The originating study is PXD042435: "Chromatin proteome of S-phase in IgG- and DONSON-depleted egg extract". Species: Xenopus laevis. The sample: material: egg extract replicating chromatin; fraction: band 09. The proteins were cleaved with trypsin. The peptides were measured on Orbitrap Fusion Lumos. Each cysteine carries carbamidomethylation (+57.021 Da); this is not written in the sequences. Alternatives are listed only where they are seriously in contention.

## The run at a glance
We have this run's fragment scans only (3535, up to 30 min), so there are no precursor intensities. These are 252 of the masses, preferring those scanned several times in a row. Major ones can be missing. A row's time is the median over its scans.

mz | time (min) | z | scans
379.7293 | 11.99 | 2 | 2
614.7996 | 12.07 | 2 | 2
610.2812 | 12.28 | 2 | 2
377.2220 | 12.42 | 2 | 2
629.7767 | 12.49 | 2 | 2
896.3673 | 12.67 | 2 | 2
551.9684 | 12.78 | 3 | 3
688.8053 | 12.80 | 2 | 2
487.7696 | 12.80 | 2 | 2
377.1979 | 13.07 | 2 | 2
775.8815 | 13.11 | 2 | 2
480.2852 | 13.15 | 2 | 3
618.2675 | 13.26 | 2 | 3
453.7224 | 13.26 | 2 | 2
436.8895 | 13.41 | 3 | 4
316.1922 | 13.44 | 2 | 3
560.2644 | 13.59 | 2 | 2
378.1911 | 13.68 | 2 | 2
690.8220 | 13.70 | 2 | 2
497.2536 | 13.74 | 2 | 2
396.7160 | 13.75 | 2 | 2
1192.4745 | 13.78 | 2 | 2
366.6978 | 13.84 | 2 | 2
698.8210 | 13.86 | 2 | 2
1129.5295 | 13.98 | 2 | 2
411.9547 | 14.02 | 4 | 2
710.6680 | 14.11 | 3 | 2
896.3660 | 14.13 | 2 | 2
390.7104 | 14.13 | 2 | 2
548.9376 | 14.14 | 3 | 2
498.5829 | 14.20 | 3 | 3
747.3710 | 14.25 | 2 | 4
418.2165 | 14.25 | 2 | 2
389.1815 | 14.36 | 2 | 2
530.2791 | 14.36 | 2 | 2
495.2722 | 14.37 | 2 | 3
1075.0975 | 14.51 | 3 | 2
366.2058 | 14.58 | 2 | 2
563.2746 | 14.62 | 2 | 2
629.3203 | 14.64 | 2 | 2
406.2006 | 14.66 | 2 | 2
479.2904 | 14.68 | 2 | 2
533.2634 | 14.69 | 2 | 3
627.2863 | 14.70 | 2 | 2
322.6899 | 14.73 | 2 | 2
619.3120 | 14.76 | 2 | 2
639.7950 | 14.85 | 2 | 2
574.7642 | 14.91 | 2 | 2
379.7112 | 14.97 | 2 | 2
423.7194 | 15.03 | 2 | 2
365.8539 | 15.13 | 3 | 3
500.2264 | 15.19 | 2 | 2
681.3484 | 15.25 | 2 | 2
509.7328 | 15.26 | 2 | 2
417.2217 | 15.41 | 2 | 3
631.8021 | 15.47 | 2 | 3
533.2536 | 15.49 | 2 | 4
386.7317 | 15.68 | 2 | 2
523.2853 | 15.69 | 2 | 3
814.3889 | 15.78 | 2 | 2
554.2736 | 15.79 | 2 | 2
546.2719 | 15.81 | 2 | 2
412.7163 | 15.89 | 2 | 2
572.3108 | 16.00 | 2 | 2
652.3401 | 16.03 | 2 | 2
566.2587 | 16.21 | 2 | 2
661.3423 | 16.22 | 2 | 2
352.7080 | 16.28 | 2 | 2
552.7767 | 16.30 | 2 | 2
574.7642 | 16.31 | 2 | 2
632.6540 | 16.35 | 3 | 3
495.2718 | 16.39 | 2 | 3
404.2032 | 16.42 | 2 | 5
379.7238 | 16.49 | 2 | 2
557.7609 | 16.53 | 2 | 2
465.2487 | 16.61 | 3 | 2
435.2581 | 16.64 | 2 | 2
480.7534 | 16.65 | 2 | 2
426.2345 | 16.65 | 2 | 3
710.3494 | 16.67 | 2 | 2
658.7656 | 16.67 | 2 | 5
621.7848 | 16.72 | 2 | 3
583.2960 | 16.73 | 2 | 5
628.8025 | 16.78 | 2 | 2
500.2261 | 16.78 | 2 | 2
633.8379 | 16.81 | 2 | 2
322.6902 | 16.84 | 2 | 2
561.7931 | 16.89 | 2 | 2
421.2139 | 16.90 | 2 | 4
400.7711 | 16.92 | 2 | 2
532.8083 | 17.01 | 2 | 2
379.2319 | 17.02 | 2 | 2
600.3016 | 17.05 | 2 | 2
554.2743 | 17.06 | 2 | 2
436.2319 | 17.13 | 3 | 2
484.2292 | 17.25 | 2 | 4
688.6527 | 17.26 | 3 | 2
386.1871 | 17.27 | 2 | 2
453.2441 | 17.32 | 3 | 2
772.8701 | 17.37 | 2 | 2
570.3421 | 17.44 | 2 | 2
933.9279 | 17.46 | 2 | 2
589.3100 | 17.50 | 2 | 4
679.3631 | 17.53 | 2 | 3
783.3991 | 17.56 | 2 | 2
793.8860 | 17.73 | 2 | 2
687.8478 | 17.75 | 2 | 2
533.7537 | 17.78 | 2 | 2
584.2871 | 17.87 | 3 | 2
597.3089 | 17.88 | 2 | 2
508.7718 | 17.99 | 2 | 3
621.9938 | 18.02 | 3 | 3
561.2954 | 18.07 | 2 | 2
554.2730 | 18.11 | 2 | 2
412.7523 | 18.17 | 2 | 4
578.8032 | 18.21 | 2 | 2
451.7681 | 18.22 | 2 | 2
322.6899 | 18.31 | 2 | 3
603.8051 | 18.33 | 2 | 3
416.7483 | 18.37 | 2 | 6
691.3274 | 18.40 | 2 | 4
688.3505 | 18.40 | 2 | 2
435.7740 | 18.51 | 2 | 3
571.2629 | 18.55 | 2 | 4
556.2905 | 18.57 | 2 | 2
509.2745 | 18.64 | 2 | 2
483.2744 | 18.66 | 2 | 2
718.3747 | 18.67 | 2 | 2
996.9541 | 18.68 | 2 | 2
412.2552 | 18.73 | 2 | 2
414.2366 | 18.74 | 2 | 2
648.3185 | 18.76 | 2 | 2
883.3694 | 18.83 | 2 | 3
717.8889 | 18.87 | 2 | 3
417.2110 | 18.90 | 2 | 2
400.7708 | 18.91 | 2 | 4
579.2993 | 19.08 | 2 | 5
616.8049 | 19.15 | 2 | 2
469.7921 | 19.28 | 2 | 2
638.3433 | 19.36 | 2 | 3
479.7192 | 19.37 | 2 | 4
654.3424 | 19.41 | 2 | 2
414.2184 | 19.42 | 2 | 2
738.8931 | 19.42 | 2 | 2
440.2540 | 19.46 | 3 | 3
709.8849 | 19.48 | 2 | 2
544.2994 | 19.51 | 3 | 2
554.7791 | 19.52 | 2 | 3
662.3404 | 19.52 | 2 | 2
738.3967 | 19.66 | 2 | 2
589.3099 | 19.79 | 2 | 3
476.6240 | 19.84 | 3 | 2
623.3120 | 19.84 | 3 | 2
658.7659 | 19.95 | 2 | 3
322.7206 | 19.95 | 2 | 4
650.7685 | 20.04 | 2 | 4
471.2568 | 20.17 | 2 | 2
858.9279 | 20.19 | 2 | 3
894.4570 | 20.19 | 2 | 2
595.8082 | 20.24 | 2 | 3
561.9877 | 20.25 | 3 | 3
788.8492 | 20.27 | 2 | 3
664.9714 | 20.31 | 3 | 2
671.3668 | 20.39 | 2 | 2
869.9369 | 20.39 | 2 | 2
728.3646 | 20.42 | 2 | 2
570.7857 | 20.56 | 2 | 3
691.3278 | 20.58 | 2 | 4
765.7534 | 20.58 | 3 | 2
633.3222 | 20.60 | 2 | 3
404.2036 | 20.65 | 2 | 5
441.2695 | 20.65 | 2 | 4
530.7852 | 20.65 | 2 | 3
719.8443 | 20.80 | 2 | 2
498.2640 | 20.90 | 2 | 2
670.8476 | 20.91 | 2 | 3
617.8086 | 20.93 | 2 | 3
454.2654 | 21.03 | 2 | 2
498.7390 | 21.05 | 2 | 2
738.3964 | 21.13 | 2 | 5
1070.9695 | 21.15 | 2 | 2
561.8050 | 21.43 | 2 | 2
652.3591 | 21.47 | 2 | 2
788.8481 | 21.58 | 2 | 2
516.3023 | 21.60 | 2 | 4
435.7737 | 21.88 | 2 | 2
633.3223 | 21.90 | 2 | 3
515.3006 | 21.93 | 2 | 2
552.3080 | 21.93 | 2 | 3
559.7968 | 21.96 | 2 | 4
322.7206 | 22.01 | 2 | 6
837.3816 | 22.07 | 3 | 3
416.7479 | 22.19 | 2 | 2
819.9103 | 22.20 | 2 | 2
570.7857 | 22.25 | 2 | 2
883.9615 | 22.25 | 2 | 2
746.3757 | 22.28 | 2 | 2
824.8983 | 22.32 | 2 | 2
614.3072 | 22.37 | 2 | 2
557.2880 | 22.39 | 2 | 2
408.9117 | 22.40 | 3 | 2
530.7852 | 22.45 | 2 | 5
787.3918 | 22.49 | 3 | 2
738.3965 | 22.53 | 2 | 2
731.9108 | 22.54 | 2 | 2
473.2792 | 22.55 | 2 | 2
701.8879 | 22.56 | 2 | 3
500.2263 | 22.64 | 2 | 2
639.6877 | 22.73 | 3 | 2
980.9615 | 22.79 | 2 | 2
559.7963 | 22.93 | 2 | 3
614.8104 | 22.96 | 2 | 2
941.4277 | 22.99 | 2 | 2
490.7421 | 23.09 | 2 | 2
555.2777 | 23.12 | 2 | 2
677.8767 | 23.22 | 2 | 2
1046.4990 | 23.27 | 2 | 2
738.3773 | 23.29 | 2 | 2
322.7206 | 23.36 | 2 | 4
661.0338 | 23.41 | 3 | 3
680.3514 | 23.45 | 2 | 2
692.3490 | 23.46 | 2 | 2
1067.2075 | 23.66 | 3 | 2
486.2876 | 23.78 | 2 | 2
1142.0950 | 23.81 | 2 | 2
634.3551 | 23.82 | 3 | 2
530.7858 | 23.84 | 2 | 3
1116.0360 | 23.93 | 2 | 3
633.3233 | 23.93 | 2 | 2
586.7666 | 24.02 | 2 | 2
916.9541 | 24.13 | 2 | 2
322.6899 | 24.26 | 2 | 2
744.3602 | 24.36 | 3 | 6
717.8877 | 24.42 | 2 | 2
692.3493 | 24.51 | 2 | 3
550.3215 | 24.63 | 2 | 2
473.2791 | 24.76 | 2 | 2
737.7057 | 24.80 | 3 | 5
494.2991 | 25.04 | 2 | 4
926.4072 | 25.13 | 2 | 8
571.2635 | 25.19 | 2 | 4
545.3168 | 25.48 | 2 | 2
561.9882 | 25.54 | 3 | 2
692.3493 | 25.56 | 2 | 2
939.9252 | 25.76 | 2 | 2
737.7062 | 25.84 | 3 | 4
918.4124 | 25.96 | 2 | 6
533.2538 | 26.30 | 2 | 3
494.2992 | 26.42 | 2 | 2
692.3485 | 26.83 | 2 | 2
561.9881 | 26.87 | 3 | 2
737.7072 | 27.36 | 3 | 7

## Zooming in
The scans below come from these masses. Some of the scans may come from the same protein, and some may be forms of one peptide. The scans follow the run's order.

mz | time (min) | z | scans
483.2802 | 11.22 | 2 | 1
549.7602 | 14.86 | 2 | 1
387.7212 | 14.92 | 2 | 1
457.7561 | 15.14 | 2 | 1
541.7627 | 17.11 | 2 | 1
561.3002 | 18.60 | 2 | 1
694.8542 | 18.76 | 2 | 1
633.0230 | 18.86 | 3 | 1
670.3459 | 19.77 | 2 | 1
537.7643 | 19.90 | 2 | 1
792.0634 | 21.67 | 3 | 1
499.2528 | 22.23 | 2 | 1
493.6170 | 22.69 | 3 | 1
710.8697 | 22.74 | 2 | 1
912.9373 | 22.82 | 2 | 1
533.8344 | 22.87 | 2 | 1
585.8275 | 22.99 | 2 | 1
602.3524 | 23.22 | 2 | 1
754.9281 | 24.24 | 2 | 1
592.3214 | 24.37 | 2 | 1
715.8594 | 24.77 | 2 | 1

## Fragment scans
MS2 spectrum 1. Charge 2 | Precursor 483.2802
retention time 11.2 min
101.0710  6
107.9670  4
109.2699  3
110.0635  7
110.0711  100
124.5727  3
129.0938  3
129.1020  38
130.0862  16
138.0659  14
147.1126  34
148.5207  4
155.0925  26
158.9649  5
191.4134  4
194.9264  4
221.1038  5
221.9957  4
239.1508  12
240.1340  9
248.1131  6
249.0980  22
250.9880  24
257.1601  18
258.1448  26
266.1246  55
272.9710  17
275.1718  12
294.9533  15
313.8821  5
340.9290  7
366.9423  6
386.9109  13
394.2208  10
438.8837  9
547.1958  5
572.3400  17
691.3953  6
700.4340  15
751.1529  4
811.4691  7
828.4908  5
Annotated peaks: 147.1126 = y1, 275.1718 = y2, 572.3400 = y5, 700.4340 = y6, 828.4908 = y7, 266.1246 = b2, 394.2208 = b3, 691.3953 = b6, 129.1020 = y1-H2O, 130.0862 = y1-NH3, 257.1601 = y2-H2O, 258.1448 = y2-NH3, 811.4691 = y7-NH3, 248.1131 = b2-H2O, 249.0980 = b2-NH3, 101.0710 = Q immonium, 110.0711 = H immonium
Rank 1: HQKPSIQK 99%
Protein: Importin subunit alpha-1 (kpna2, P52171) (or a close relative)

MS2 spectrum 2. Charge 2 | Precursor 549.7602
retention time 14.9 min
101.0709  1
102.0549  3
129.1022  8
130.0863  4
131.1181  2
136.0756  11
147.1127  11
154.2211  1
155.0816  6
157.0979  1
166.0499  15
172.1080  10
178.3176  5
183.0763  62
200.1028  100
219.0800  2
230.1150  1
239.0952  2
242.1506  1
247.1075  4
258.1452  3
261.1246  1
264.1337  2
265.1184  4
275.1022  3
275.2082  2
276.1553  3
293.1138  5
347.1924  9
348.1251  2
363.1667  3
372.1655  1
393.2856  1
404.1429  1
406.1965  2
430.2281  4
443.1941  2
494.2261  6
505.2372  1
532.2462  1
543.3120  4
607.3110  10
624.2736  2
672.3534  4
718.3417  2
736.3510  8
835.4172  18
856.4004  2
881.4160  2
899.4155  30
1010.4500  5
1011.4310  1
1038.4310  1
Annotated peaks: 147.1127 = y1, 276.1553 = y2, 347.1924 = y3, 494.2261 = y4, 607.3110 = y5, 736.3510 = y6, 899.4155 = y7, 200.1028 = b2, 363.1667 = b3, 129.1022 = y1-H2O, 130.0863 = y1-NH3, 258.1452 = y2-H2O, 430.2281 = y4-CH4SO, 543.3120 = y5-CH4SO, 672.3534 = y6-CH4SO, 718.3417 = y6-H2O, 835.4172 = y7-CH4SO, 1010.4500 = y8-NH3, 505.2372 = y8-H2O++, 183.0763 = b2-NH3, 172.1080 = a2, 219.0800 = int(M(ox)A), 261.1246 = int(LM(ox)), 265.1184 = int(YE-CO), 275.1022 = int(YE-H2O), 293.1138 = int(YE), 348.1251 = int(M(ox)AE), 406.1965 = int(YEL), 101.0709 = Q immonium, 102.0549 = E immonium, 136.0756 = Y immonium
Rank 1: AQYELM(ox)AEK 99%
Protein: Keratin, type I cytoskeletal 19 (krt19.S, A0A8J0TY67) (or a close relative)

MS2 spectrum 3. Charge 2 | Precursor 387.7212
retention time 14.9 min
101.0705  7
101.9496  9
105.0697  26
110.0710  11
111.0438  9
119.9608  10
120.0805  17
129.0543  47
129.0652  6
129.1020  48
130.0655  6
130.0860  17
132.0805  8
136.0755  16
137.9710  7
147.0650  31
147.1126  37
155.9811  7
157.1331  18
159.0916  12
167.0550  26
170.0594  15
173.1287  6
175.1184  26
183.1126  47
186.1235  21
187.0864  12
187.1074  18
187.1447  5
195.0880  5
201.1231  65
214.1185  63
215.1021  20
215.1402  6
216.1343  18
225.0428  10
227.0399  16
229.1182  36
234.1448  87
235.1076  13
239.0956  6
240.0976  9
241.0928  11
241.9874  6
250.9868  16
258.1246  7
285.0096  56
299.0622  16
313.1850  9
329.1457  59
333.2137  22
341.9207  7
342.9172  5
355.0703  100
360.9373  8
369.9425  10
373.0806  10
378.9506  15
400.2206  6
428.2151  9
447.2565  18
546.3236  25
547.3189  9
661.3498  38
Annotated peaks: 147.1126 = y1, 234.1448 = y2, 333.2137 = y3, 447.2565 = y4, 546.3236 = y5, 661.3498 = y6, 229.1182 = b2, 129.1020 = y1-H2O, 130.0860 = y1-NH3, 216.1343 = y2-H2O, 201.1231 = a2, 313.1850 = int(VNV), 329.1457 = int(DVN), 400.2206 = int(VNVS), 428.2151 = int(DVNV)
Rank 1: LDVNVSK 95%
Protein: DNA primase (prim1.S, Q800A4)

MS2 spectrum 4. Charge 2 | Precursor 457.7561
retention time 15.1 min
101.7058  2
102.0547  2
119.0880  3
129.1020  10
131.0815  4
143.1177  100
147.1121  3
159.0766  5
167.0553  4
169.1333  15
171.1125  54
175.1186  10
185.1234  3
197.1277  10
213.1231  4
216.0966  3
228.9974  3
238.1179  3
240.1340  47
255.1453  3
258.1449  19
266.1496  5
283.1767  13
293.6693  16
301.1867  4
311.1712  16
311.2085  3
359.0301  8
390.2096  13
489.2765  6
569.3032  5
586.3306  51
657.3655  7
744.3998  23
Annotated peaks: 175.1186 = y1, 390.2096 = y4, 489.2765 = y5, 586.3306 = y6, 293.6693 = y6++, 657.3655 = y7, 744.3998 = y8, 171.1125 = b2, 258.1449 = b3, 569.3032 = y6-NH3, 240.1340 = b3-H2O, 311.1712 = b4-H2O, 143.1177 = a2, 131.0815 = int(SA-CO), 159.0766 = int(SA), 169.1333 = int(PV-CO), 197.1277 = int(PV), 216.0966 = int(GAS)
Rank 1: GLSAPVGASR 99%
Protein: Keratin, type I cytoskeletal 19 (krt19.S, A0A8J0TY67) (or a close relative)

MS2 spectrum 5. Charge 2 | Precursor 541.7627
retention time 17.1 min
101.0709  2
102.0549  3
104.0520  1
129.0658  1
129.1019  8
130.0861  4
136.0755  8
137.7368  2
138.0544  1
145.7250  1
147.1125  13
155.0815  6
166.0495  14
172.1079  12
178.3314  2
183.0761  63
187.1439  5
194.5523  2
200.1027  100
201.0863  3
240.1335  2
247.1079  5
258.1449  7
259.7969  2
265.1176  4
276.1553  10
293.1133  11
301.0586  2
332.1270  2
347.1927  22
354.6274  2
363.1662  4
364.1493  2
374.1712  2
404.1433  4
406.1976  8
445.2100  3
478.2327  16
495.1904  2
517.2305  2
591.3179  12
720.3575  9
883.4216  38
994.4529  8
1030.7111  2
Against scan 2, the neutral mass is about 16.00 Da lighter. Shared peaks include scan 2's b2, b3, y1, y2 and y3. Shifted by that mass: scan 2's y4 to 478.2327, y5 to 591.3179, y6 to 720.3575, y7 to 883.4216.
Annotated peaks: 147.1125 = y1, 276.1553 = y2, 347.1927 = y3, 478.2327 = y4, 591.3179 = y5, 720.3575 = y6, 883.4216 = y7, 200.1027 = b2, 363.1662 = b3, 129.1019 = y1-H2O, 130.0861 = y1-NH3, 258.1449 = y2-H2O, 994.4529 = y8-NH3, 183.0761 = b2-NH3, 172.1079 = a2, 201.0863 = int(AE), 265.1176 = int(YE-CO), 293.1133 = int(YE), 332.1270 = int(MAE), 374.1712 = int(ELM), 406.1976 = int(YEL), 445.2100 = int(ELMA), 101.0709 = Q immonium, 102.0549 = E immonium, 104.0520 = M immonium, 136.0755 = Y immonium
Rank 1: AQYELMAEK 99%
Protein: Keratin, type I cytoskeletal 19 (krt19.S, A0A8J0TY67) (or a close relative)

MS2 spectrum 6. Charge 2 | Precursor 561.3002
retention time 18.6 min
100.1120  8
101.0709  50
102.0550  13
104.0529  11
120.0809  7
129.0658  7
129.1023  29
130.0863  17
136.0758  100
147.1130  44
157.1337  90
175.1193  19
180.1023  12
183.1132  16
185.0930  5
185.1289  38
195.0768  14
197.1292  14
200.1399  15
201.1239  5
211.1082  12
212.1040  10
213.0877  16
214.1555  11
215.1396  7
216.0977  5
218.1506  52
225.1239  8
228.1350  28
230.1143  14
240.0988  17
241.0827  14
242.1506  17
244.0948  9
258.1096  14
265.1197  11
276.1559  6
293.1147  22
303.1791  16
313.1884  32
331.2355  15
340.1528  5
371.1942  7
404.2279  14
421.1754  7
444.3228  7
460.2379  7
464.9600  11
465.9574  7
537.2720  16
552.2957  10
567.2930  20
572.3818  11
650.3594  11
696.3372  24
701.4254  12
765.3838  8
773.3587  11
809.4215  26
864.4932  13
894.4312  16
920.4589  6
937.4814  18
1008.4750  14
Annotated peaks: 175.1193 = y1, 303.1791 = y3, 404.2279 = y4, 567.2930 = y5, 696.3372 = y6, 809.4215 = y7, 937.4814 = y8, 185.1289 = b2, 313.1884 = b3, 920.4589 = y8-NH3, 460.2379 = y8-H2O++, 157.1337 = a2, 552.2957 = parent-H2O++, 212.1040 = int(TGA-H2O), 230.1143 = int(TGA), 371.1942 = int(QLE), 101.0709 = Q immonium, 102.0550 = E immonium, 136.0758 = Y immonium
Rank 1: AIQLEYTGAR 99%
Protein: 26S proteasome non-ATPase regulatory subunit 3 (XELAEV_18043155mg, A0A974H2J6)
Likely co-fragmented peptide: QEYEQLIAK, charge 2, m/z 561.30; its peaks: 147.1130 = y1, 218.1506 = y2, 258.1096 = b2, 331.2355 = y3, 421.1754 = b3, 444.3228 = y4, 572.3818 = y5, 701.4254 = y6, 864.4932 = y7

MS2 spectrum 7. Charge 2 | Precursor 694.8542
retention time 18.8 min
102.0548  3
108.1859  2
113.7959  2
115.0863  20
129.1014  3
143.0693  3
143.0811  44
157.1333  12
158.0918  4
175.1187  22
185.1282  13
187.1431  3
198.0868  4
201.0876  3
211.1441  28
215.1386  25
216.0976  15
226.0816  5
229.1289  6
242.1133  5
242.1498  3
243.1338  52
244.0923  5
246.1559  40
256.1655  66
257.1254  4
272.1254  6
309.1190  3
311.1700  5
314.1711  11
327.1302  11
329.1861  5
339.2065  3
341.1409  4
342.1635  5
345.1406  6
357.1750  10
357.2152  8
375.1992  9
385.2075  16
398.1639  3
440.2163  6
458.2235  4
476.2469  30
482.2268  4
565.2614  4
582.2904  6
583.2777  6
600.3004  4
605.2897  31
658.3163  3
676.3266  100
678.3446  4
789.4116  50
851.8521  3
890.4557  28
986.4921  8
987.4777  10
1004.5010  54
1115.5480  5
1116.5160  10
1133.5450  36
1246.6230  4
Annotated peaks: 175.1187 = y1, 246.1559 = y2, 375.1992 = y3, 476.2469 = y4, 605.2897 = y5, 676.3266 = y6, 789.4116 = y7, 890.4557 = y8, 1004.5010 = y9, 1133.5450 = y10, 1246.6230 = y11, 143.0811 = b2, 256.1655 = b3, 385.2075 = b4, 600.3004 = b6, 158.0918 = y1-NH3, 229.1289 = y2-NH3, 658.3163 = y6-H2O, 986.4921 = y9-H2O, 987.4777 = y9-NH3, 1116.5160 = y10-NH3, 482.2268 = b5-NH3, 582.2904 = b6-H2O, 583.2777 = b6-NH3, 115.0863 = a2, 357.2152 = a4, 157.1333 = int(AL-CO), 185.1282 = int(AL), 187.1431 = int(TL-CO), 198.0868 = int(NT-H2O), 201.0876 = int(AE), 215.1386 = int(TL), 216.0976 = int(NT), 226.0816 = int(EN-H2O), 243.1338 = int(LE), 244.0923 = int(EN), 314.1711 = int(ALE), 327.1302 = int(ENT-H2O), 345.1406 = int(ENT), 357.1750 = int(LEN), 458.2235 = int(LENT), 102.0548 = E immonium
Rank 1: AALENTLAETEAR 99%
Protein: Keratin, type I cytoskeletal 19 (krt19.S, A0A8J0TY67) (or a close relative)

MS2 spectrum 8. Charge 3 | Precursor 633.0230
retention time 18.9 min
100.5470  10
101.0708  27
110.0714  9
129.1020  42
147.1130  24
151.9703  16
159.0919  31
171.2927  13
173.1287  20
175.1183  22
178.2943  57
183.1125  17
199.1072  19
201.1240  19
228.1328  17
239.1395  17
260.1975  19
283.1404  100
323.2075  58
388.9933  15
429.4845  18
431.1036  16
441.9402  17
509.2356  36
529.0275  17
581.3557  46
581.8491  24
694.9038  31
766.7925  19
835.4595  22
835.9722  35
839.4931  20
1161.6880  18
Annotated peaks: 147.1130 = y1, 260.1975 = y2, 839.4931 = y8, 1161.6880 = y11, 581.3557 = y11++, 835.4595 = y16++, 228.1328 = b3, 129.1020 = y1-H2O, 101.0708 = a2, 283.1404 = int(PGQ), 323.2075 = int(PPK), 509.2356 = int(PGQPE)
Rank 1: AGVPGQPEPPKPSAPVQLK 90%
Protein: Galectin (lgals3.L, Q7ZSY1)

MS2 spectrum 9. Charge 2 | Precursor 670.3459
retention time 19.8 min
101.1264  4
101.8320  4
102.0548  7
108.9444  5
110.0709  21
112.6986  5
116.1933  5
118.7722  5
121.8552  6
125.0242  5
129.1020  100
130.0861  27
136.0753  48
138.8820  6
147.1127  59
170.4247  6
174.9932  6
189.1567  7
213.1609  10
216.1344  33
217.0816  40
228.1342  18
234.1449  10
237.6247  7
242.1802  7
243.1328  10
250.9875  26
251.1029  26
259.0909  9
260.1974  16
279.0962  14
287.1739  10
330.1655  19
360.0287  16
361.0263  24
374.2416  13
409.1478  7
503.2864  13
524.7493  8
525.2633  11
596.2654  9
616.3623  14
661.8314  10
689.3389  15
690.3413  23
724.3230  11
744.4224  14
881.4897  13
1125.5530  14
Annotated peaks: 147.1127 = y1, 260.1974 = y2, 374.2416 = y3, 503.2864 = y4, 616.3623 = y5, 744.4224 = y6, 881.4897 = y7, 217.0816 = b2, 330.1655 = b3, 596.2654 = b5, 724.3230 = b6, 129.1020 = y1-H2O, 130.0861 = y1-NH3, 661.8314 = parent-NH3++, 102.0548 = E immonium, 110.0709 = H immonium
Rank 1: TDLEHQIENLK 99%
Protein: Keratin, type I cytoskeletal 19 (krt19.S, A0A8J0TY67) (or a close relative)

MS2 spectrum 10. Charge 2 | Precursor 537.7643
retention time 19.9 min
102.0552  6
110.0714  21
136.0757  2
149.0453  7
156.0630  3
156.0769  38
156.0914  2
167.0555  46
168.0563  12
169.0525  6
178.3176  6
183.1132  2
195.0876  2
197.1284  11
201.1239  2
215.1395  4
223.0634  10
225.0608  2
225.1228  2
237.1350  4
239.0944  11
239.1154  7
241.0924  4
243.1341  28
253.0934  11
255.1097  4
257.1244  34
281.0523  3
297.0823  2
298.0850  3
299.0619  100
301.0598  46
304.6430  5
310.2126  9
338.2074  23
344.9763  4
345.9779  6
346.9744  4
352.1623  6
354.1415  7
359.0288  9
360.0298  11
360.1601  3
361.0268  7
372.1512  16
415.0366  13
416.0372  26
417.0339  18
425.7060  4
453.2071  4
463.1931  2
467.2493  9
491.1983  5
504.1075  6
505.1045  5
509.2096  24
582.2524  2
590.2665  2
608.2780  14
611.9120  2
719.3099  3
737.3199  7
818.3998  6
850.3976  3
Annotated peaks: 156.0769 = y1, 257.1244 = y2, 372.1512 = y3, 509.2096 = y4, 255.1097 = y4++, 608.2780 = y5, 304.6430 = y5++, 737.3199 = y6, 850.3976 = y7, 425.7060 = y7++, 225.1228 = b2, 338.2074 = b3, 467.2493 = b4, 818.3998 = b7, 239.1154 = y2-H2O, 354.1415 = y3-H2O, 491.1983 = y4-H2O, 590.2665 = y5-H2O, 719.3099 = y6-H2O, 360.1601 = y6-H2O++, 197.1284 = a2, 310.2126 = a3, 352.1623 = int(VHD), 453.2071 = int(VHDT), 102.0552 = E immonium, 110.0714 = H immonium
Rank 1: (pyro)-QLLEVHDTH 99%
Protein: Keratin, type I cytoskeletal 19 (krt19.S, A0A8J0TY67) (or a close relative)

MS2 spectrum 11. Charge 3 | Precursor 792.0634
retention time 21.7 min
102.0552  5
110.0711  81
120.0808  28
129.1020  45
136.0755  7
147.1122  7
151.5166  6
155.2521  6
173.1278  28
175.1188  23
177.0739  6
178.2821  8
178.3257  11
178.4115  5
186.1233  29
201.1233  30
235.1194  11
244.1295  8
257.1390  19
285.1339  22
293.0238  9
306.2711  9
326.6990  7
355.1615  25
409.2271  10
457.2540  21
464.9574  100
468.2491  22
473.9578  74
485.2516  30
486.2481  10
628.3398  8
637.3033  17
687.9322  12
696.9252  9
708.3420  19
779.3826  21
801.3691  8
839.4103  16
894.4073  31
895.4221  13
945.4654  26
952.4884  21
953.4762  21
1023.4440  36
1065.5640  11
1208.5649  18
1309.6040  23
Annotated peaks: 175.1188 = y1, 409.2271 = y3, 637.3033 = y5, 708.3420 = y6, 779.3826 = y7, 894.4073 = y8, 1023.4440 = y9, 1208.5649 = y11, 1309.6040 = y12, 945.4654 = y17++, 201.1233 = b2, 485.2516 = b4, 839.4103 = b7, 952.4884 = b8, 1065.5640 = b9, 173.1278 = a2, 457.2540 = a4, 186.1233 = int(GK), 235.1194 = int(HP), 257.1390 = int(FH-CO), 285.1339 = int(FH), 355.1615 = int(PEQ), 102.0552 = E immonium, 110.0711 = H immonium, 120.0808 = F immonium, 136.0755 = Y immonium
Rank 1: SLFHPEQLITGKEDAANNYAR 99%
Protein: Tubulin alpha chain (tubal3.L, Q91831)

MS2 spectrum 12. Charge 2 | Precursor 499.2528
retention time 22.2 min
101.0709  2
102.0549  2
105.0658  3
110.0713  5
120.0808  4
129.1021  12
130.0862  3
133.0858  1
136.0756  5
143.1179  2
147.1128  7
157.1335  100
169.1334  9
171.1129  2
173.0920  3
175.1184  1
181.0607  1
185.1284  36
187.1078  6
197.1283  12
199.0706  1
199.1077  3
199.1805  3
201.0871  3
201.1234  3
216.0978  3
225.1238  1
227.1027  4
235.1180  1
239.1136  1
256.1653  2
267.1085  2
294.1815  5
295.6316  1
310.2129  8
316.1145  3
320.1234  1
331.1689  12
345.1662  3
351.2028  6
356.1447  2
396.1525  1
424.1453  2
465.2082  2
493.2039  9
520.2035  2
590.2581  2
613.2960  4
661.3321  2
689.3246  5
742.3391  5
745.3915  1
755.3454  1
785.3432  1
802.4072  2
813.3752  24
Annotated peaks: 147.1128 = y1, 294.1815 = y2, 351.2028 = y3, 613.2960 = y5, 742.3391 = y6, 813.3752 = y7, 185.1284 = b2, 256.1653 = b3, 129.1021 = y1-H2O, 130.0862 = y1-NH3, 157.1335 = a2, 173.0920 = int(AE-CO), 201.0871 = int(AE), 316.1145 = int(AED), 320.1234 = int(DFG), 102.0549 = E immonium, 120.0808 = F immonium
Rank 1: ALAEDFGFK 90%
Protein: DNA primase (prim1.S, Q800A4)

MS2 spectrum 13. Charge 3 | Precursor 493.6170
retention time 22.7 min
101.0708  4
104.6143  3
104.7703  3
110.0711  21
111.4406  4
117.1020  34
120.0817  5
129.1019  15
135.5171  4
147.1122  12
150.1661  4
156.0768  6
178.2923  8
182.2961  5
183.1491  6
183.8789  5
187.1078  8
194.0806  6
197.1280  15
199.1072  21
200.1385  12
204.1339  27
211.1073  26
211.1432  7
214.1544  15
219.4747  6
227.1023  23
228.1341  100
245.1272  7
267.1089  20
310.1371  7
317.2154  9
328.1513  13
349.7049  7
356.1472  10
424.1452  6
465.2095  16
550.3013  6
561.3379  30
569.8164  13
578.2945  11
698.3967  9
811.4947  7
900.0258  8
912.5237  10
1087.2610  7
Annotated peaks: 147.1122 = y1, 204.1339 = y2, 317.2154 = y3, 561.3379 = y5, 698.3967 = y6, 349.7049 = y6++, 912.5237 = y8, 569.8164 = y10++, 228.1341 = b2, 129.1019 = y1-H2O, 187.1078 = y2-NH3, 211.1073 = b2-NH3, 200.1385 = a2, 183.1491 = int(LP-CO), 199.1072 = int(PE-CO), 211.1432 = int(LP), 227.1023 = int(PE), 245.1272 = int(PF), 310.1371 = int(PET-H2O), 328.1513 = int(PET), 578.2945 = int(PETIH), 101.0708 = Q immonium, 110.0711 = H immonium, 120.0817 = F immonium
Rank 1: VQLPETIHPFIGK 99%
Protein: DNA primase (prim1.S, Q800A4)

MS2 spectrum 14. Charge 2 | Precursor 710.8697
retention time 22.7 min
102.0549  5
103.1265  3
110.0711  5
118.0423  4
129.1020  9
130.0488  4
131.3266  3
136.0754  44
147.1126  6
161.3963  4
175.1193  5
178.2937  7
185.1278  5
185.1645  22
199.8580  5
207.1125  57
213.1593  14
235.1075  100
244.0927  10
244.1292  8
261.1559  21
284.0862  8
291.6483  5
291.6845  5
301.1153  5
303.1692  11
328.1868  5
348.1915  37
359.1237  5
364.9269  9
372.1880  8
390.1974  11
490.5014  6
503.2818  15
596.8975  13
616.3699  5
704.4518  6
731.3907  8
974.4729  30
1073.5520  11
Annotated peaks: 147.1126 = y1, 261.1559 = y2, 390.1974 = y3, 503.2818 = y4, 616.3699 = y5, 731.3907 = y6, 974.4729 = y8, 1073.5520 = y9, 235.1075 = b2, 348.1915 = b3, 129.1020 = y1-H2O, 244.1292 = y2-NH3, 372.1880 = y3-H2O, 207.1125 = a2, 185.1278 = int(AL), 185.1645 = int(LV-CO), 213.1593 = int(LV), 244.0927 = int(DQ), 328.1868 = int(LVD), 102.0549 = E immonium, 136.0754 = Y immonium
Rank 1: YALVDQDILENK 99%
Protein: DNA primase (prim1.S, Q800A4)

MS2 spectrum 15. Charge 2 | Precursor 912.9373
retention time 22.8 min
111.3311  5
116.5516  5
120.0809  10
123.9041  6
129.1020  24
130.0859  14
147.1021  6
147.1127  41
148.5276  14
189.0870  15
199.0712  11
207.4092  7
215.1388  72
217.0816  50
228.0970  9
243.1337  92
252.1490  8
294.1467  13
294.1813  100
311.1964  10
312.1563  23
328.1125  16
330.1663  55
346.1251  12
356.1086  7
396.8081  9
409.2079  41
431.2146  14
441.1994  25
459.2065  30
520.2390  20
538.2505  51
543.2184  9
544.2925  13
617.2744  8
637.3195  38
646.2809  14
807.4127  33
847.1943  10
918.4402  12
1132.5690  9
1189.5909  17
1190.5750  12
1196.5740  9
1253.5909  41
Annotated peaks: 147.1127 = y1, 294.1813 = y2, 409.2079 = y3, 538.2505 = y4, 637.3195 = y5, 1253.5909 = y11, 243.1337 = b2, 330.1663 = b3, 459.2065 = b4, 129.1020 = y1-H2O, 130.0859 = y1-NH3, 520.2390 = y4-H2O, 1132.5690 = y10-CH4SO, 1189.5909 = y11-CH4SO, 312.1563 = b3-H2O, 441.1994 = b4-H2O, 215.1388 = a2, 431.2146 = a4, 189.0870 = int(ES-CO), 199.0712 = int(ES-H2O), 217.0816 = int(ES), 328.1125 = int(ESE-H2O), 346.1251 = int(ESE), 120.0809 = F immonium
Rank 1: LESELGNM(ox)QGLVEDFK 99%
Protein: Keratin, type II cytoskeletal 8 (krt8.L, A0A974DRN8) (or a close relative)

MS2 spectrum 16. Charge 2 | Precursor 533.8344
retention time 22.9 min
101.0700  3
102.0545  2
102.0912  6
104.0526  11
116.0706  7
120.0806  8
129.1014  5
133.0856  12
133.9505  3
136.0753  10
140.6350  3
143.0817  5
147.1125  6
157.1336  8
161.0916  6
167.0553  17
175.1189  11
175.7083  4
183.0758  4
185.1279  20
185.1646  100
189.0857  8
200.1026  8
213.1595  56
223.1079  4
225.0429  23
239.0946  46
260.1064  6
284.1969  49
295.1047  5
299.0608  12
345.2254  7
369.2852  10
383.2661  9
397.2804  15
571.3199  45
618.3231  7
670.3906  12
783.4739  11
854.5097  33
Annotated peaks: 175.1189 = y1, 345.2254 = y3, 571.3199 = y5, 670.3906 = y6, 783.4739 = y7, 854.5097 = y8, 213.1595 = b2, 284.1969 = b3, 397.2804 = b4, 185.1646 = a2, 369.2852 = a4, 157.1336 = int(IA-CO), 185.1279 = int(IA), 102.0545 = E immonium
Rank 1: VIALVPEVAR 99%
Protein: DNA primase (prim1.S, Q800A4)

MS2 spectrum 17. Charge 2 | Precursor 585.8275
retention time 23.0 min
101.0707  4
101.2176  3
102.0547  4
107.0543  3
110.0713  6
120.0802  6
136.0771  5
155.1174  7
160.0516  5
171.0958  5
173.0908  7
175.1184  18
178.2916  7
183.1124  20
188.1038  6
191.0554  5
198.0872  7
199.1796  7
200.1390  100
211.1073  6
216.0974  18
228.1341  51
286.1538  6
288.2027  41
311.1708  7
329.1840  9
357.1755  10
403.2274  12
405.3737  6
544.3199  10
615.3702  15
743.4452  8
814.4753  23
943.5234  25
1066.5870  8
Annotated peaks: 175.1184 = y1, 288.2027 = y2, 403.2274 = y3, 615.3702 = y5, 743.4452 = y6, 814.4753 = y7, 943.5234 = y8, 228.1341 = b2, 357.1755 = b3, 211.1073 = b2-NH3, 200.1390 = a2, 329.1840 = a3, 101.0707 = Q immonium, 102.0547 = E immonium
Rank 1: NLEAQLVDLR 99%
Protein: Keratin, type I cytoskeletal 19 (krt19.S, A0A8J0TY67) (or a close relative)

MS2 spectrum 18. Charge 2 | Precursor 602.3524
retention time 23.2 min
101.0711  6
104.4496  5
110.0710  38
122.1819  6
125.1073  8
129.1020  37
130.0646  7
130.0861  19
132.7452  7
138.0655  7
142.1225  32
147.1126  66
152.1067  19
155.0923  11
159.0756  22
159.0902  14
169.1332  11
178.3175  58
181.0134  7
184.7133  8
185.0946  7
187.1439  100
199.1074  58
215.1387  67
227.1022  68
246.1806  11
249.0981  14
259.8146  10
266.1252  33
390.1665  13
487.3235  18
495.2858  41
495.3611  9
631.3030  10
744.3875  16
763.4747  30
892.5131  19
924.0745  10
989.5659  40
Annotated peaks: 147.1126 = y1, 246.1806 = y2, 487.3235 = y4, 763.4747 = y6, 892.5131 = y7, 989.5659 = y8, 495.2858 = y8++, 215.1387 = b2, 129.1020 = y1-H2O, 130.0861 = y1-NH3, 187.1439 = a2, 199.1074 = int(TP), 227.1022 = int(PE), 390.1665 = int(PEY), 744.3875 = int(PEYLQL), 101.0711 = Q immonium
Rank 1: LTPEYLQLVK 99%
Protein: Erlin-2-A (erlin2-a, Q5XH03)

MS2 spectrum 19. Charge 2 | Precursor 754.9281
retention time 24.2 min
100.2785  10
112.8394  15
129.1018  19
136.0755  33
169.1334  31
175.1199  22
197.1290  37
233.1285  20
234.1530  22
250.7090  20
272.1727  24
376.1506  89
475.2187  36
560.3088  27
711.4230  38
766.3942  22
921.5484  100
Annotated peaks: 175.1199 = y1, 272.1727 = y2, 711.4230 = y7, 921.5484 = y9, 197.1290 = b2, 475.2187 = b4, 169.1334 = a2, 376.1506 = int(PYD), 136.0755 = Y immonium
Rank 1: VPYDLPLPSGVVPR 90%
Protein: Galectin (lgals3.L, Q7ZSY1)

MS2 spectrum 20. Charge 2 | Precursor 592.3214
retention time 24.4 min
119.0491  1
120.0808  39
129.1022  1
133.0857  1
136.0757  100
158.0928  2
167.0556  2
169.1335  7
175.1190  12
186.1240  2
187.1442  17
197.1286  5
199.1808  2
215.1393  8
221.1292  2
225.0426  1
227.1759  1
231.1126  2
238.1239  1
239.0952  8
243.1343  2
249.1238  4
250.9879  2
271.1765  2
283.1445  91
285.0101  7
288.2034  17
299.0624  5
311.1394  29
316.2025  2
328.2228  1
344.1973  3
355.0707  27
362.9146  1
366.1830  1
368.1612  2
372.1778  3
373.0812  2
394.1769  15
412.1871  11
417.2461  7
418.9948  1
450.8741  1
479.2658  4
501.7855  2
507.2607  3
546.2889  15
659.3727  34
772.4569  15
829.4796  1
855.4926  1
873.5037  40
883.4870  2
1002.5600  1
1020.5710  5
Annotated peaks: 175.1190 = y1, 288.2034 = y2, 417.2461 = y3, 546.2889 = y4, 659.3727 = y5, 772.4569 = y6, 873.5037 = y7, 1020.5710 = y8, 311.1394 = b2, 412.1871 = b3, 158.0928 = y1-NH3, 271.1765 = y2-NH3, 855.4926 = y7-H2O, 1002.5600 = y8-H2O, 501.7855 = y8-H2O++, 394.1769 = b3-H2O, 507.2607 = b4-H2O, 283.1445 = a2, 187.1442 = int(TI-CO), 197.1286 = int(TI-H2O), 199.1808 = int(II-CO), 215.1393 = int(TI), 221.1292 = int(FT-CO), 227.1759 = int(II), 231.1126 = int(FT-H2O), 243.1343 = int(IE), 249.1238 = int(FT), 328.2228 = int(TII), 372.1778 = int(IEE), 120.0808 = F immonium, 136.0757 = Y immonium
Rank 1: YFTIIEELR 99%
Protein: Keratin, type I cytoskeletal 19 (krt19.S, A0A8J0TY67) (or a close relative)

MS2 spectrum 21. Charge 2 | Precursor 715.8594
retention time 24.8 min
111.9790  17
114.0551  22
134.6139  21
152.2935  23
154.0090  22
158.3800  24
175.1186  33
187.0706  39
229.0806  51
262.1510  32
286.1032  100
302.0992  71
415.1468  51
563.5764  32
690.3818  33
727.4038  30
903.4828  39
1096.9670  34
Annotated peaks: 175.1186 = y1, 262.1510 = y2, 690.3818 = y6, 903.4828 = y8, 114.0551 = b1, 229.0806 = b2, 286.1032 = b3, 415.1468 = b4, 187.0706 = int(GE), 302.0992 = int(DGE)
Rank 1: (ac)-ADGELNVDSLISR 99%
Protein: Serine/threonine-protein phosphatase PP1-beta catalytic subunit (ppp1cb, Q6GQL2)

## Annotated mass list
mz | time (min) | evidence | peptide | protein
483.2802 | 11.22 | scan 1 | HQKPSIQK | kpna2 (or a close relative)
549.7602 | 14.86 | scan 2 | AQYELM(ox)AEK | krt19.S (or a close relative)
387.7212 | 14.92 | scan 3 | LDVNVSK | prim1.S
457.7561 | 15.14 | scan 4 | GLSAPVGASR | krt19.S (or a close relative)
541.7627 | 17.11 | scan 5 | AQYELMAEK | krt19.S (or a close relative)
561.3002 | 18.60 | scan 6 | AIQLEYTGAR | 26S proteasome non-ATPase regulatory subunit 3 (A0A974H2J6)
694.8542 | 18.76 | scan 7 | AALENTLAETEAR | krt19.S (or a close relative)
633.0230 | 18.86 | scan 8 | AGVPGQPEPPKPSAPVQLK | lgals3.L
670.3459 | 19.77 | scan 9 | TDLEHQIENLK | krt19.S (or a close relative)
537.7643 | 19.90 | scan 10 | (pyro)-QLLEVHDTH | krt19.S (or a close relative)
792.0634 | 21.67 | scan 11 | SLFHPEQLITGKEDAANNYAR | tubal3.L
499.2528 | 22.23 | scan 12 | ALAEDFGFK | prim1.S
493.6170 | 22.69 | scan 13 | VQLPETIHPFIGK | prim1.S
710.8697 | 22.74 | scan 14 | YALVDQDILENK | prim1.S
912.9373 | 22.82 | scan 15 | LESELGNM(ox)QGLVEDFK | krt8.L (or a close relative)
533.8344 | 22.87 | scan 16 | VIALVPEVAR | prim1.S
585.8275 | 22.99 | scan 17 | NLEAQLVDLR | krt19.S (or a close relative)
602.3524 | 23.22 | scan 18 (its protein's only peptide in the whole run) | LTPEYLQLVK | erlin2-a (rests on one peptide)
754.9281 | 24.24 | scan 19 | VPYDLPLPSGVVPR | lgals3.L
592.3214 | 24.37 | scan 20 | YFTIIEELR | krt19.S (or a close relative)
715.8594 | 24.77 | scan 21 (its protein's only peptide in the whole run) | (ac)-ADGELNVDSLISR | ppp1cb (rests on one peptide)

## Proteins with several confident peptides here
- Scans 2, 4, 5, 7, 9, 10, 17 and 20: 7 peptides of Keratin, type I cytoskeletal 19 (krt19.S, A0A8J0TY67). These scans cover residues 17-26, 174-182, 242-252, 298-306, 362-374, 388-397 and 426-434 of its 434 residues.
- Scans 3, 12, 13, 14 and 16: 5 peptides of DNA primase (prim1.S, Q800A4). These scans cover residues 147-155, 204-216, 228-239, 245-254 and 304-310 of its 420 residues.
- Scans 8 and 19: 2 peptides of Galectin (lgals3.L, Q7ZSY1). These scans cover residues 108-140 of its 261 residues.